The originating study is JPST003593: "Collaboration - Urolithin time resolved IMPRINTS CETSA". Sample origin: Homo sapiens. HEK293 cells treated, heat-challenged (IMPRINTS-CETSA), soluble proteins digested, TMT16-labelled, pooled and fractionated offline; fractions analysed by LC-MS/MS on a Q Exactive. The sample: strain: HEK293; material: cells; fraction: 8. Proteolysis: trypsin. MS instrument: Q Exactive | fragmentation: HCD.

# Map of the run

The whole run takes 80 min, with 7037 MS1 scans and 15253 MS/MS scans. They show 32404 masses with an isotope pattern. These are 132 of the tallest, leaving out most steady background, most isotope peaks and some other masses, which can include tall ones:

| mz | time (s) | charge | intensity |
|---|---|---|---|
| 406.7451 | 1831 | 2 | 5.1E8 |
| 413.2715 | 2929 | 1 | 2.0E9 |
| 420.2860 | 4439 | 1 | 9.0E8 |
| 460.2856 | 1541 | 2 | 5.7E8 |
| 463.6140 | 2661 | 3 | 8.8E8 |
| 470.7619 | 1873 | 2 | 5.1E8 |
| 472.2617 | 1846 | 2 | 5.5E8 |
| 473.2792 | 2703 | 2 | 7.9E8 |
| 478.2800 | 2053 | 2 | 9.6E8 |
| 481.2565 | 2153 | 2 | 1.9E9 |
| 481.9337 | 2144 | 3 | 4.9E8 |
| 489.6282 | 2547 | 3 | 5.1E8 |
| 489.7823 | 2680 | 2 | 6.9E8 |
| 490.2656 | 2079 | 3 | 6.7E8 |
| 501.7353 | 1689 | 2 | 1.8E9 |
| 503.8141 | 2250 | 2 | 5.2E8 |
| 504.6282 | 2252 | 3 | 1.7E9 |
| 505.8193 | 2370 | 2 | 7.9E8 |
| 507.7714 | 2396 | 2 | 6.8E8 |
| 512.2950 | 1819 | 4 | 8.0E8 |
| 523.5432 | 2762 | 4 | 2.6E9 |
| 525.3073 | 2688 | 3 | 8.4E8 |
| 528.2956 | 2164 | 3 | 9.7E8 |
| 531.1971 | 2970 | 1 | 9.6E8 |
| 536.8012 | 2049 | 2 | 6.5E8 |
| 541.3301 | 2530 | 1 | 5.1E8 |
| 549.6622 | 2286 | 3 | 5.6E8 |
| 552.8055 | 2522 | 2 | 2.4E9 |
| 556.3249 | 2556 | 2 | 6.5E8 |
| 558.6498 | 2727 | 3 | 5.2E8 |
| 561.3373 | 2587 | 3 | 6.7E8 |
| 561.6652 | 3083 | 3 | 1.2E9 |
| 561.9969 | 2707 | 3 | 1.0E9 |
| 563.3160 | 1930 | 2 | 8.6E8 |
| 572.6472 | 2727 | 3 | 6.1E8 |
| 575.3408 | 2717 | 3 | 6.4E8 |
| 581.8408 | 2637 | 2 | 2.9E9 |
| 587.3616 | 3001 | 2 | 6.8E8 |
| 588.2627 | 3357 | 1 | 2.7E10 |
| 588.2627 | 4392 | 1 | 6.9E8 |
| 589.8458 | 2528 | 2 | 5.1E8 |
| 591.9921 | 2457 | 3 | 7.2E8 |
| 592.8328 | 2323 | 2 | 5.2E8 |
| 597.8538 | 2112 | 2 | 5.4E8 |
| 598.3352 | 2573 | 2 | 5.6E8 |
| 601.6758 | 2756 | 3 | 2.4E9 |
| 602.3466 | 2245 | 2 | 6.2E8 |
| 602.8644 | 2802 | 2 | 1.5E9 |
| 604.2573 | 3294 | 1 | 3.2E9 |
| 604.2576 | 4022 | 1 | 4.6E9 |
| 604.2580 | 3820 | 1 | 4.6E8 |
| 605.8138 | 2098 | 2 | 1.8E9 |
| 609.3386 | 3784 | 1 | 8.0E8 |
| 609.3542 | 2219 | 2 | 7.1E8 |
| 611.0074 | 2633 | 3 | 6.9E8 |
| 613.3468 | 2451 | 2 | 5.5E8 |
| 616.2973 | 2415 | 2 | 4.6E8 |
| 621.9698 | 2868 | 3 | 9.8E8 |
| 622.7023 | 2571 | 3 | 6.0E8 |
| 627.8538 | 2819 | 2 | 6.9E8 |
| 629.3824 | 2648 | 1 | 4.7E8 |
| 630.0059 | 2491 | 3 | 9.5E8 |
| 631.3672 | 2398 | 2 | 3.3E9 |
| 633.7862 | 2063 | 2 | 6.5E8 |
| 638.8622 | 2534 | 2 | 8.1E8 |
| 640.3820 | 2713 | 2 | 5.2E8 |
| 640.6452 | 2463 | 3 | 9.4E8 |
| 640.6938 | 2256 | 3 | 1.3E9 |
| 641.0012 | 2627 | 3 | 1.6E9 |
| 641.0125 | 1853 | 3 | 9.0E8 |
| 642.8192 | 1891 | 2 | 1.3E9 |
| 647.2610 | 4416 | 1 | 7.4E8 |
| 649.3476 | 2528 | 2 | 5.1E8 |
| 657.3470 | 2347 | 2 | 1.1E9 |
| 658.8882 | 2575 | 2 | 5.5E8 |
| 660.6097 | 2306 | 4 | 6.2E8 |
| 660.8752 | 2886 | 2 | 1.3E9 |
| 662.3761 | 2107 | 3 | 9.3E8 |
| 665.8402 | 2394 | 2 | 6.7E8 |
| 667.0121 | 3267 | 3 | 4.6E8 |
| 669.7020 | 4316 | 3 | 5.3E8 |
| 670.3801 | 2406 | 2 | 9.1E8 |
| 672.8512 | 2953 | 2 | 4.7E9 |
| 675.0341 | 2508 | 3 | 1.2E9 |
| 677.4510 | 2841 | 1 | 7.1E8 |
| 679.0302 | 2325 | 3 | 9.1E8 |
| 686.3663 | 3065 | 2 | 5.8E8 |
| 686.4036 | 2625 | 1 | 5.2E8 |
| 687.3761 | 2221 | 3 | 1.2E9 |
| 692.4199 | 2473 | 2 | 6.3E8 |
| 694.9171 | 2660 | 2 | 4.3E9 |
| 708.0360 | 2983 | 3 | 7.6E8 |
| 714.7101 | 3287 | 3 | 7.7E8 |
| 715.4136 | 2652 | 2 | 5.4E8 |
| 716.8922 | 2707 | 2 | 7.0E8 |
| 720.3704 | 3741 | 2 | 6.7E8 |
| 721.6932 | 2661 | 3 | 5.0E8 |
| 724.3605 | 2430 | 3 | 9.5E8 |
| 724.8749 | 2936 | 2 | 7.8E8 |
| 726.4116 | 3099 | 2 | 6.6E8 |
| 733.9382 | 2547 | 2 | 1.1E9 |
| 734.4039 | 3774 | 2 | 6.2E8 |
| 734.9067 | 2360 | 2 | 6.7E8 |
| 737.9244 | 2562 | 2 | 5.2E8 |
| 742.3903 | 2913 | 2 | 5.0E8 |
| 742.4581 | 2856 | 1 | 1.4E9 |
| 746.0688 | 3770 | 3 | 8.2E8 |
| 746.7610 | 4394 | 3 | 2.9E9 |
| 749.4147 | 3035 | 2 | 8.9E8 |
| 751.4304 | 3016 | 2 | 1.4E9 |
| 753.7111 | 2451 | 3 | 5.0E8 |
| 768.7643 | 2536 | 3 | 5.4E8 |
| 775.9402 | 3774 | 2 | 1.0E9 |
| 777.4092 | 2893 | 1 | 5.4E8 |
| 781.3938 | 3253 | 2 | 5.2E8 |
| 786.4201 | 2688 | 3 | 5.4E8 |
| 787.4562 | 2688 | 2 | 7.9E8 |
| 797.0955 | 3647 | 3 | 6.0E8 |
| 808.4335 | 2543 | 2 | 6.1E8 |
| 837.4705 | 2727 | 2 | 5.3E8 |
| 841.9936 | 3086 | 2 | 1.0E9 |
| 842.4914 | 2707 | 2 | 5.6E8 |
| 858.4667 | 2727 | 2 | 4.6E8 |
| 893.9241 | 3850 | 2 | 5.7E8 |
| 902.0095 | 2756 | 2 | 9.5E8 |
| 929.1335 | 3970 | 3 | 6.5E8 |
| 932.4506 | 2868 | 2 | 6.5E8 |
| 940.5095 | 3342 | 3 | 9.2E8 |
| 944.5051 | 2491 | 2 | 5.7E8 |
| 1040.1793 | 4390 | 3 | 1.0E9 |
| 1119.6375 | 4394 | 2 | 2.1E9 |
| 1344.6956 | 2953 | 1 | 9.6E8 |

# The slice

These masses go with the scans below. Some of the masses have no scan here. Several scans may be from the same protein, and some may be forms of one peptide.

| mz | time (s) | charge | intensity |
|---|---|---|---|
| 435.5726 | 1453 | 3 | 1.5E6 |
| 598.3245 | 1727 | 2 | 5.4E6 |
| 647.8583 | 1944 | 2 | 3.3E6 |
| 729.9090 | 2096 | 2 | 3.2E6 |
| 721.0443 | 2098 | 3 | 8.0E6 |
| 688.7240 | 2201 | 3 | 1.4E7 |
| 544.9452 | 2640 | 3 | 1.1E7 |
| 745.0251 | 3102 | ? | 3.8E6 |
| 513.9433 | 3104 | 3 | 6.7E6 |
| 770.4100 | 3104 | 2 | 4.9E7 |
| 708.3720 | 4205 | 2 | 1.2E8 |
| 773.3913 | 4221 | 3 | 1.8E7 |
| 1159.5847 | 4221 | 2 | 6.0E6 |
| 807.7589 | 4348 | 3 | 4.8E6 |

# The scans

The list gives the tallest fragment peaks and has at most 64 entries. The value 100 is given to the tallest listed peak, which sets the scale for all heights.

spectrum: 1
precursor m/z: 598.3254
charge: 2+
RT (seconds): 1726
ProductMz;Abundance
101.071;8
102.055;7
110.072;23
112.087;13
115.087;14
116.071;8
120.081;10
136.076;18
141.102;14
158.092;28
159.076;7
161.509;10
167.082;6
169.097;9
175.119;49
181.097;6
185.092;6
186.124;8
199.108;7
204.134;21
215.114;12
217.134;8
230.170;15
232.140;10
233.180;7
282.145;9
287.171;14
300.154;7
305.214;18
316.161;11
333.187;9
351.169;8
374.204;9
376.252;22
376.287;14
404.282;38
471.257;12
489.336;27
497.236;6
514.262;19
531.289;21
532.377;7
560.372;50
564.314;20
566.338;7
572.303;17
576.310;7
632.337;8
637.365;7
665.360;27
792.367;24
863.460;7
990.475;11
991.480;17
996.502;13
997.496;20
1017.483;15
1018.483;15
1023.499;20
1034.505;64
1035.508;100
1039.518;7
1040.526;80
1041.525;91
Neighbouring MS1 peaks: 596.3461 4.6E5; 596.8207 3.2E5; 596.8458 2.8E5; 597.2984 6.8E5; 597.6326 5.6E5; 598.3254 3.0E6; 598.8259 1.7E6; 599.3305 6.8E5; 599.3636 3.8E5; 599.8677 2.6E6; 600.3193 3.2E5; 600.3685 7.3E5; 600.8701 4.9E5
First choice: (+304.21)-VC(+57.02)TPTTGR (confidence 0.99)
Protein: tRNA (guanine(6)-N(2))-methyltransferase THUMP3 (THUMPD3, Q9BV44)
Ion assignments:
112.09: immonium R-NH3
158.09: y1-NH3
175.12: y1
215.11: y2-NH3
232.14: y2
282.15: int TPT-H2O
300.15: int TPT
305.21: whole tag
316.16: y3-NH3
333.19: y3
376.29: a1
404.28: b1
514.26: y5-NH3
531.29: y5
564.31: b2
632.34: y6
637.37: a3
665.36: b3
792.37: y7
863.46: b5

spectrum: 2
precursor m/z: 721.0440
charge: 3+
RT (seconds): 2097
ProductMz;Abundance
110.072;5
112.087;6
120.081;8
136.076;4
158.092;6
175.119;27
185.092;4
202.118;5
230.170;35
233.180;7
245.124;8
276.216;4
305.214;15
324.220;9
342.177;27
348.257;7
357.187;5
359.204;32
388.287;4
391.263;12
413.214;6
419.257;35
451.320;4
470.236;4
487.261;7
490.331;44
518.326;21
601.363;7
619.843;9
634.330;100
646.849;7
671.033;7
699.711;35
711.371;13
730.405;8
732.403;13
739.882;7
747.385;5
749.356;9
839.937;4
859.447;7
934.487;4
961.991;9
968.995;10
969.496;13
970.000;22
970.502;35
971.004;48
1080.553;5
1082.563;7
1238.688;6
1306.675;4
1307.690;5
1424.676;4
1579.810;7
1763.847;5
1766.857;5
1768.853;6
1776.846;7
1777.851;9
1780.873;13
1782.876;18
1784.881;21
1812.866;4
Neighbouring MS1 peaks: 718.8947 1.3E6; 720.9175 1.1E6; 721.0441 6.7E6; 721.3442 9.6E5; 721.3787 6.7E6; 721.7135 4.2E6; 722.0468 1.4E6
First choice: (+304.21)-NVM(+15.99)EEGK(+304.21)DFQPSR (confidence 0.99)
Protein: Coatomer subunit beta' (COPB2, P35606)
Ion assignments:
112.09: immonium R-NH3
120.08: immonium F
158.09: y1-NH3
175.12: y1
185.09: int PS
245.12: y2-NH3
305.21: whole tag
342.18: y3-NH3
359.20: y3
391.26: a1
419.26: b1
470.24: y4-NH3
487.26: y4
490.33: a2
518.33: b2
601.36: b3-CH4SO
619.84: y8²⁺
634.33: y5
699.71: prec-CH4SO³⁺
730.41: b4-CH4SO
739.88: y10-H2O²⁺
749.36: y6
859.45: b5-CH4SO
1238.69: y8
1579.81: y11-CH4SO

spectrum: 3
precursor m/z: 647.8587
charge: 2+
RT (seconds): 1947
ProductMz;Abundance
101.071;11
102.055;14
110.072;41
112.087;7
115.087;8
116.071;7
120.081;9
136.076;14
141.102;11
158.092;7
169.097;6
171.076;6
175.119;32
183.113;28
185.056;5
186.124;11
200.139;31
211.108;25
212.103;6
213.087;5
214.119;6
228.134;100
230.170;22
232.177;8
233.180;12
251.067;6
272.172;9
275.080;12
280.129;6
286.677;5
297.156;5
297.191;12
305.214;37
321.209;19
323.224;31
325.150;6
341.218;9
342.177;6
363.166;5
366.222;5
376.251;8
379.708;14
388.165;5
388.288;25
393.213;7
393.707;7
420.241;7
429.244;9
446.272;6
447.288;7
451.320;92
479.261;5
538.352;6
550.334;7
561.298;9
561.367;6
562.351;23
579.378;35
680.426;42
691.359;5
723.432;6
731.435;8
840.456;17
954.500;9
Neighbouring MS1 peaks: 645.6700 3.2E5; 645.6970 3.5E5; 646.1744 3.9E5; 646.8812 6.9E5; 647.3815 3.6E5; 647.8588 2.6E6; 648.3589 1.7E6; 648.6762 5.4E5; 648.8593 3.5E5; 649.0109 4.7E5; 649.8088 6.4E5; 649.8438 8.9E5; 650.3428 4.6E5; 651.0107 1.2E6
First choice: INLNC(+57.02)TQK(+304.21) (confidence 0.99)
Protein: NIF3-like protein 1 (NIF3L1, Q9GZT8)
Ion assignments:
101.07: immonium Q
200.14: a2
211.11: b2-NH3
228.13: b2
305.21: whole tag
341.22: b3
342.18: int NLN
388.17: int LNC(+57.02)
451.32: y1
561.37: y2-H2O
562.35: y2-NH3
579.38: y2
680.43: y3
840.46: y4
954.50: y5

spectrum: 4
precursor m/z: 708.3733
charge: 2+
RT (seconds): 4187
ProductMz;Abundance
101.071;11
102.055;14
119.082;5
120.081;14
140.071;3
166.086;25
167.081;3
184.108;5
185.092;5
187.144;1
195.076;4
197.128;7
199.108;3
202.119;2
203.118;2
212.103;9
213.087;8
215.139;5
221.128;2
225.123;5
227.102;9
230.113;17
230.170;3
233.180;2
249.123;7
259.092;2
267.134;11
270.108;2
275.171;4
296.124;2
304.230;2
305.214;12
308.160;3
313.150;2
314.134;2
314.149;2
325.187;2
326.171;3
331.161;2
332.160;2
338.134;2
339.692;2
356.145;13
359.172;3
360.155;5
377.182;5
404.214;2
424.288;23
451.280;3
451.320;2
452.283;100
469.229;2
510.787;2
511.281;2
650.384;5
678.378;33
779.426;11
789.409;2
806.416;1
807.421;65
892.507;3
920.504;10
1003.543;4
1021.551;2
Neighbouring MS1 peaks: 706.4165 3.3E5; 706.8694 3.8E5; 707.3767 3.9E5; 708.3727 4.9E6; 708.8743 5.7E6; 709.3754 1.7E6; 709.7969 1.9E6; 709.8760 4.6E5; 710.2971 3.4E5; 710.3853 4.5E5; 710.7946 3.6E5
First choice: (+304.21)-FPEELTQTF (confidence 0.99)
Protein: Elongation factor 1-gamma (EEF1G, P26641)
Ion assignments:
101.07: immonium Q
102.06: immonium E
120.08: immonium F
166.09: y1
187.14: int LT-CO
197.13: int LT-H2O
199.11: int PE-CO
202.12: int TQ-CO
212.10: int TQ-H2O
215.14: int LT
227.10: int PE
230.11: int TQ
249.12: y2-H2O
259.09: int EE
267.13: y2
305.21: whole tag
313.15: int TQT-H2O
331.16: int TQT
338.13: int PEE-H2O
356.15: int PEE
377.18: y3-H2O
424.29: a1
452.28: b1
469.23: int PEEL
650.38: a3
678.38: b3
779.43: a4
789.41: b4-H2O
807.42: b4
892.51: a5
920.50: b5
1003.54: b6-H2O
1021.55: b6

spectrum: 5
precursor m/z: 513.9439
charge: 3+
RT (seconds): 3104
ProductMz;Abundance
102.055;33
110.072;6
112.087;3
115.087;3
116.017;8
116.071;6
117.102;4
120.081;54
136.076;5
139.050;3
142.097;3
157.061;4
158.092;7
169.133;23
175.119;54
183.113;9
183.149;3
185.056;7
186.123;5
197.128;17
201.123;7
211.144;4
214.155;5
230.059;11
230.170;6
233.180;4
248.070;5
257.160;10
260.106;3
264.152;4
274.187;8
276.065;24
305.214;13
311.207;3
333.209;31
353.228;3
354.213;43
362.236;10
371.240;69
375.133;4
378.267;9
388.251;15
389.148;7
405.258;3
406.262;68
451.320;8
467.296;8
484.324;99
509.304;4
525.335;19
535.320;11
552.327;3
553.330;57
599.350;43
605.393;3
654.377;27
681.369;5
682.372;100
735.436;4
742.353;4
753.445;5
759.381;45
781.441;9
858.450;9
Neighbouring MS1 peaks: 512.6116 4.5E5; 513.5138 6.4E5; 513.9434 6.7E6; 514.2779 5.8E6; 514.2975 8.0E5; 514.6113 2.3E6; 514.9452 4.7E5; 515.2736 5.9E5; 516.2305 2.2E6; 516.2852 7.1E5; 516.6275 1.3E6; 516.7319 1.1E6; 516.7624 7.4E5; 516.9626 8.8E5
First choice: (+304.21)-TFEVC(+57.02)DLPVR (confidence 0.99)
Protein: Coatomer subunit beta' (COPB2, P35606)
Ion assignments:
102.06: immonium E
112.09: immonium R-NH3
120.08: immonium F
158.09: y1-NH3
169.13: int PV-CO
175.12: y1
183.15: int LP-CO
186.12: y3²⁺
197.13: int PV
211.14: int LP
248.07: int C(+57.02)D-CO
257.16: y2-NH3
260.11: int VC(+57.02)
274.19: y2
276.07: int C(+57.02)D
305.21: whole tag
353.23: y3-H2O
354.21: y3-NH3
371.24: y3
375.13: int VC(+57.02)D
378.27: a1
389.15: int EVC(+57.02)
406.26: b1
467.30: y4-NH3
484.32: y4
525.34: a2
535.32: b2-H2O
553.33: b2
599.35: y5
654.38: a3
682.37: b3
742.35: y6-NH3
753.45: a4
759.38: y6
781.44: b4
858.45: y7

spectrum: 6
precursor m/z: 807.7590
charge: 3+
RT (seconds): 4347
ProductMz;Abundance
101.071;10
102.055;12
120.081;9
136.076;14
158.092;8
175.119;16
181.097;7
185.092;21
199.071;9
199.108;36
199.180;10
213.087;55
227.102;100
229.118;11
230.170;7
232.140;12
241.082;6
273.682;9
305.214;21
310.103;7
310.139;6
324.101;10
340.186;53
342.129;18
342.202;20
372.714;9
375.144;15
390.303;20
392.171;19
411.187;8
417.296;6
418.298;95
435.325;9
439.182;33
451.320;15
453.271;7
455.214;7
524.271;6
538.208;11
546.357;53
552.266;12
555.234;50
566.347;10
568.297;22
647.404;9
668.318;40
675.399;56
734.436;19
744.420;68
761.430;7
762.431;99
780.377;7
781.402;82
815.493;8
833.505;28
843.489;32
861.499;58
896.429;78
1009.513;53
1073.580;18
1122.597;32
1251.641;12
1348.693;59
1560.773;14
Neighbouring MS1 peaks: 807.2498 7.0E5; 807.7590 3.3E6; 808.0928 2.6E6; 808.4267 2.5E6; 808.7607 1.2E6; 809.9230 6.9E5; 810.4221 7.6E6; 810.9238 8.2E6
First choice: (+304.21)-LQESVPDPELIDLIYC(+57.02)GR (confidence 0.99)
Protein: Ubiquitin-like protein 7 (UBL7, Q96S82)
Ion assignments:
101.07: immonium Q
102.06: immonium E
136.08: immonium Y
158.09: y1-NH3
175.12: y1
185.09: int PD-CO
199.11: int PE-CO
213.09: int PD
227.10: int PE
229.12: int ID
232.14: y2
305.21: whole tag
310.14: int PDP
324.10: int YC(+57.02)
340.19: int PEL
342.13: int DPE
342.20: int LID
375.14: y3-NH3
390.30: a1
392.17: y3
418.30: b1
439.18: int PDPE
453.27: int PELI
455.21: int DPEL
538.21: y4-NH3
546.36: b2
552.27: int PDPEL
555.23: y4
568.30: int PELID
647.40: a3
668.32: y5
675.40: b3
734.44: a4
744.42: b4-H2O
762.43: b4
781.40: y6
833.51: a5
843.49: b5-H2O
861.50: b5
896.43: y7
1009.51: y8
1073.58: b7
1122.60: y9
1251.64: y10
1348.69: y11
1560.77: y13

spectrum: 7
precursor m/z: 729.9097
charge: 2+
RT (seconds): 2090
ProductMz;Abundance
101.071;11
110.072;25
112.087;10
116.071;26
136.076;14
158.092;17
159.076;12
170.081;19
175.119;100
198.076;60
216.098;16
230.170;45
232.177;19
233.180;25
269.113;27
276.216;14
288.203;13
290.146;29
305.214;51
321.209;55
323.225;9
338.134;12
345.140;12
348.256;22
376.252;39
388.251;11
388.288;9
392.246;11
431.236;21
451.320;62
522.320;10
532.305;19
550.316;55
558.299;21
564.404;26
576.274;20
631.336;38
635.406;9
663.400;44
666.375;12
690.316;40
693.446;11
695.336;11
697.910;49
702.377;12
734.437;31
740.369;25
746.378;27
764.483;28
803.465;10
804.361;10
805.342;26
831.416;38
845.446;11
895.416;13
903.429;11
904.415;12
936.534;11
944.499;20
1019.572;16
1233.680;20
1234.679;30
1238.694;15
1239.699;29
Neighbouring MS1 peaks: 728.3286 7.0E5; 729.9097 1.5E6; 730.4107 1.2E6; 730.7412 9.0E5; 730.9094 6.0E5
First choice: (+304.21)-AM(+15.99)GDAEIK(+304.21) (confidence 0.90)
Protein: Coatomer subunit beta' (COPB2, P35606)
Ion assignments:
305.21: whole tag
348.26: a1
376.25: b1
451.32: y1
564.40: y2
631.34: b4-CH4SO
693.45: y3
695.34: b4
697.91: prec-CH4SO²⁺
702.38: b5-CH4SO
764.48: y4
831.42: b6-CH4SO
895.42: b6
936.53: y6
944.50: b7-CH4SO
1019.57: y7-CH4SO

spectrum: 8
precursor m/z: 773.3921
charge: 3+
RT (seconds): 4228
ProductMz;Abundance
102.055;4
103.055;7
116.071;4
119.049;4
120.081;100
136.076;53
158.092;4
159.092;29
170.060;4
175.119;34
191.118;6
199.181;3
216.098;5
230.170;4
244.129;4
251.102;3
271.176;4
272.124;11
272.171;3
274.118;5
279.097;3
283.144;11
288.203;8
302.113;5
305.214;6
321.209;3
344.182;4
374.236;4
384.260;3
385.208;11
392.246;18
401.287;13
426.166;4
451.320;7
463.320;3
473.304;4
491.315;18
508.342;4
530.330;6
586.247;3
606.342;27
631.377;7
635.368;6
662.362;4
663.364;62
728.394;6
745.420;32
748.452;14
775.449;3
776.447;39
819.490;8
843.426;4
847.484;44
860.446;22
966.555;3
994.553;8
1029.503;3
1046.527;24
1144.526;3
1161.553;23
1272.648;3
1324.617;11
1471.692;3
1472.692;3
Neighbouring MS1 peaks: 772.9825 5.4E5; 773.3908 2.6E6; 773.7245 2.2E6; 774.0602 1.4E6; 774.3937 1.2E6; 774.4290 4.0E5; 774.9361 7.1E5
First choice: (+304.21)-SVN(+0.98)GLAFYDWDNTELIR (confidence 0.99)
Protein: Coatomer subunit beta' (COPB2, P35606)
Ion assignments:
102.06: immonium E
120.08: immonium F
136.08: immonium Y
158.09: y1-NH3
159.09: immonium W
175.12: y1
216.10: int NT
251.10: int YD-CO
271.18: y2-NH3
272.12: int VN(+0.98)G
274.12: int DW-CO
279.10: int YD
288.20: y2
302.11: int DW
305.21: whole tag
344.18: int TEL
384.26: y3-NH3
385.21: int VN(+0.98)GL
392.25: b1
401.29: y3
426.17: int FYD
463.32: a2
473.30: b2-H2O
491.32: b2
530.33: y4
606.34: b3
631.38: y5
635.37: a4
663.36: b4
728.39: y6-NH3
745.42: y6
748.45: a5
776.45: b5
819.49: a6
843.43: y7-NH3
847.48: b6
860.45: y7
966.56: a7
994.55: b7
1029.50: y8-NH3
1046.53: y8
1144.53: y9-NH3
1161.55: y9
1272.65: b9
1324.62: y10
1471.69: y11
1472.69: y11+i

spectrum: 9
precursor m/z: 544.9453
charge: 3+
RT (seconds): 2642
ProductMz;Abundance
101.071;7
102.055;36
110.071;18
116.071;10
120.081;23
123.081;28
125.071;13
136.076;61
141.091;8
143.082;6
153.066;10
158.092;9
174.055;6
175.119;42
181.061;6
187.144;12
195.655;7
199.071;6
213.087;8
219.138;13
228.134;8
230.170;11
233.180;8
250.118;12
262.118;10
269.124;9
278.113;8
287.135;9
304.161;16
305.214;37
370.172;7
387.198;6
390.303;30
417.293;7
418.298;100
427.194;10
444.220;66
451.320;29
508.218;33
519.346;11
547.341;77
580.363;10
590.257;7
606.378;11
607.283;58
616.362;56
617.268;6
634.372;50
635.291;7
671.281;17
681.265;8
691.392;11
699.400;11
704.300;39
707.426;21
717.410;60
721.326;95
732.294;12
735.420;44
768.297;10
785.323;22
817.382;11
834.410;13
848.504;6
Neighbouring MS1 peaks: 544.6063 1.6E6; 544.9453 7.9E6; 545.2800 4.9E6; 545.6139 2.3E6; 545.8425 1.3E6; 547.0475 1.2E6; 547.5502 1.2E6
First choice: (+304.21)-LESTLNYGM(+15.99)ER (confidence 0.99)
Protein: Coatomer subunit beta' (COPB2, P35606)
Ion assignments:
102.06: immonium E
136.08: immonium Y
158.09: y1-NH3
175.12: y1
228.13: int LN
250.12: int NY-CO
278.11: int NY
287.14: y2-NH3
304.16: y2
305.21: whole tag
387.20: y3-CH4SO
390.30: a1
418.30: b1
444.22: y4-CH4SO
508.22: y4
519.35: a2
547.34: b2
606.38: a3
607.28: y5-CH4SO
616.36: b3-H2O
634.37: b3
671.28: y5
707.43: a4
717.41: b4-H2O
721.33: y6-CH4SO
735.42: b4
768.30: y6-NH3
785.32: y6
834.41: y7-CH4SO
848.50: b5

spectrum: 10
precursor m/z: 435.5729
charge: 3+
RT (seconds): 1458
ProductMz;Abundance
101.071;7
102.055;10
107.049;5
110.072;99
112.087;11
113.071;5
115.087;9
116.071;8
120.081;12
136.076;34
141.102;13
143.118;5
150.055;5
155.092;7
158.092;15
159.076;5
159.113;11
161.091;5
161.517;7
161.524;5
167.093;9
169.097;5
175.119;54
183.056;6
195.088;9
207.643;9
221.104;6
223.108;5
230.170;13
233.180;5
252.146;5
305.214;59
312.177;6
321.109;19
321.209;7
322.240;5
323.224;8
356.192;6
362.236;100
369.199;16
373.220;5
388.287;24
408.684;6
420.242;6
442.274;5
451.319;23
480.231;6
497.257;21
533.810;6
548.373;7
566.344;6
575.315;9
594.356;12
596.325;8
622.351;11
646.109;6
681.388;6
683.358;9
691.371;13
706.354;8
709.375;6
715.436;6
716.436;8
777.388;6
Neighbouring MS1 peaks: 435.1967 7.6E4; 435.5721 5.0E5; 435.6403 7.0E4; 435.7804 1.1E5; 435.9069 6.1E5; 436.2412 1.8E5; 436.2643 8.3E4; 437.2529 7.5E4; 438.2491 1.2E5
First choice: (+304.21)-GPYSVQGHR (confidence 0.99)
Protein: Lysine-specific demethylase 3B (KDM3B, Q7LBC6)
Ion assignments:
101.07: immonium Q
110.07: immonium H
112.09: immonium R-NH3
136.08: immonium Y
158.09: y1-NH3
167.09: int GH-CO
175.12: y1
195.09: int GH
305.21: whole tag
312.18: y2
362.24: b1
369.20: y3
480.23: y4-NH3
497.26: y4
594.36: a3
596.33: y5
622.35: b3
683.36: y6
691.37: b4-H2O

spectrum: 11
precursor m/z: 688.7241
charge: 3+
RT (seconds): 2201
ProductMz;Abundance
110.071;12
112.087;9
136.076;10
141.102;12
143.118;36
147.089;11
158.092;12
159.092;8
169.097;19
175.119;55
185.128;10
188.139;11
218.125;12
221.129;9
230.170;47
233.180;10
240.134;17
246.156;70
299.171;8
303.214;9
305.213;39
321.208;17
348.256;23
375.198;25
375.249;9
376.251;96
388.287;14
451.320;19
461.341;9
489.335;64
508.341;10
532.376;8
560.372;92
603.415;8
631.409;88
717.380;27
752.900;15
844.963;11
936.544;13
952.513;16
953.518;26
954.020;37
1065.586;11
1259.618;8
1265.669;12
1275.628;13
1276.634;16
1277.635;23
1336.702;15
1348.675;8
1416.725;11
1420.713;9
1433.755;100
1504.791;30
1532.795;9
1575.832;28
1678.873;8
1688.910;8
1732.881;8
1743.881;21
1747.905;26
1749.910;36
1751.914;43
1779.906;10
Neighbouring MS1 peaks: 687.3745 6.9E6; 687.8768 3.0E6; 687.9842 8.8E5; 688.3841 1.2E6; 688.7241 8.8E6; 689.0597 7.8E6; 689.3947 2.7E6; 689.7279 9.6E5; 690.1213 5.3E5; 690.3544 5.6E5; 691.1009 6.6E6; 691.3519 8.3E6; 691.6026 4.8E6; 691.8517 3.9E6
First choice: (+304.21)-ALAAPAAEEK(+304.21)EEAR (confidence 0.99)
Protein: Large neutral amino acids transporter small subunit 1 (SLC7A5, Q01650)
Ion assignments:
112.09: immonium R-NH3
141.10: int AP-CO
158.09: y1-NH3
169.10: int AP
175.12: y1
185.13: int LA
240.13: int AAP
246.16: y2
305.21: whole tag
348.26: a1
375.20: y3
376.25: b1
461.34: a2
489.34: b2
532.38: a3
560.37: b3
603.42: a4
631.41: b4
717.38: y10²⁺
752.90: y11²⁺
844.96: y13²⁺
936.54: y5
1065.59: y6
1265.67: y8
1336.70: y9
1416.73: y10-NH3
1433.76: y10
1504.79: y11
1575.83: y12
1688.91: y13

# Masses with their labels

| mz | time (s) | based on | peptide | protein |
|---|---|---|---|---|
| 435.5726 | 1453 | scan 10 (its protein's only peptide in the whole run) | (+304.21)-GPYSVQGHR | KDM3B (rests on one peptide) |
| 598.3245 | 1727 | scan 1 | (+304.21)-VC(+57.02)TPTTGR | THUMPD3 |
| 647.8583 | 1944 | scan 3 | INLNC(+57.02)TQK(+304.21) | NIF3L1 |
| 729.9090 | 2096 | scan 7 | (+304.21)-AM(+15.99)GDAEIK(+304.21) | COPB2 |
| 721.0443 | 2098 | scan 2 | (+304.21)-NVM(+15.99)EEGK(+304.21)DFQPSR | COPB2 |
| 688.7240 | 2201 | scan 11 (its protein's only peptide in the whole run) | (+304.21)-ALAAPAAEEK(+304.21)EEAR | SLC7A5 (rests on one peptide) |
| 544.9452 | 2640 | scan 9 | (+304.21)-LESTLNYGM(+15.99)ER | COPB2 |
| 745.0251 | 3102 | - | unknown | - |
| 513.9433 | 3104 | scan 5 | (+304.21)-TFEVC(+57.02)DLPVR | COPB2 |
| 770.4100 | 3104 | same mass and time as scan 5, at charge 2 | (+304.21)-TFEVC(+57.02)DLPVR | COPB2 |
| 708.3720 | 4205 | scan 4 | (+304.21)-FPEELTQTF | EEF1G |
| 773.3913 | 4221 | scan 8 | (+304.21)-SVN(+0.98)GLAFYDWDNTELIR | COPB2 |
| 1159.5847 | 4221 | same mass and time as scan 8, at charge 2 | (+304.21)-SVN(+0.98)GLAFYDWDNTELIR | COPB2 |
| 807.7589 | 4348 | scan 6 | (+304.21)-LQESVPDPELIDLIYC(+57.02)GR | UBL7 |

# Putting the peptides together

- Scans 2, 5, 7, 8 and 9: 5 peptides of Coatomer subunit beta' (COPB2, P35606). These scans cover residues 52-61, 263-273, 329-336, 443-459 and 834-846 of its 906 residues.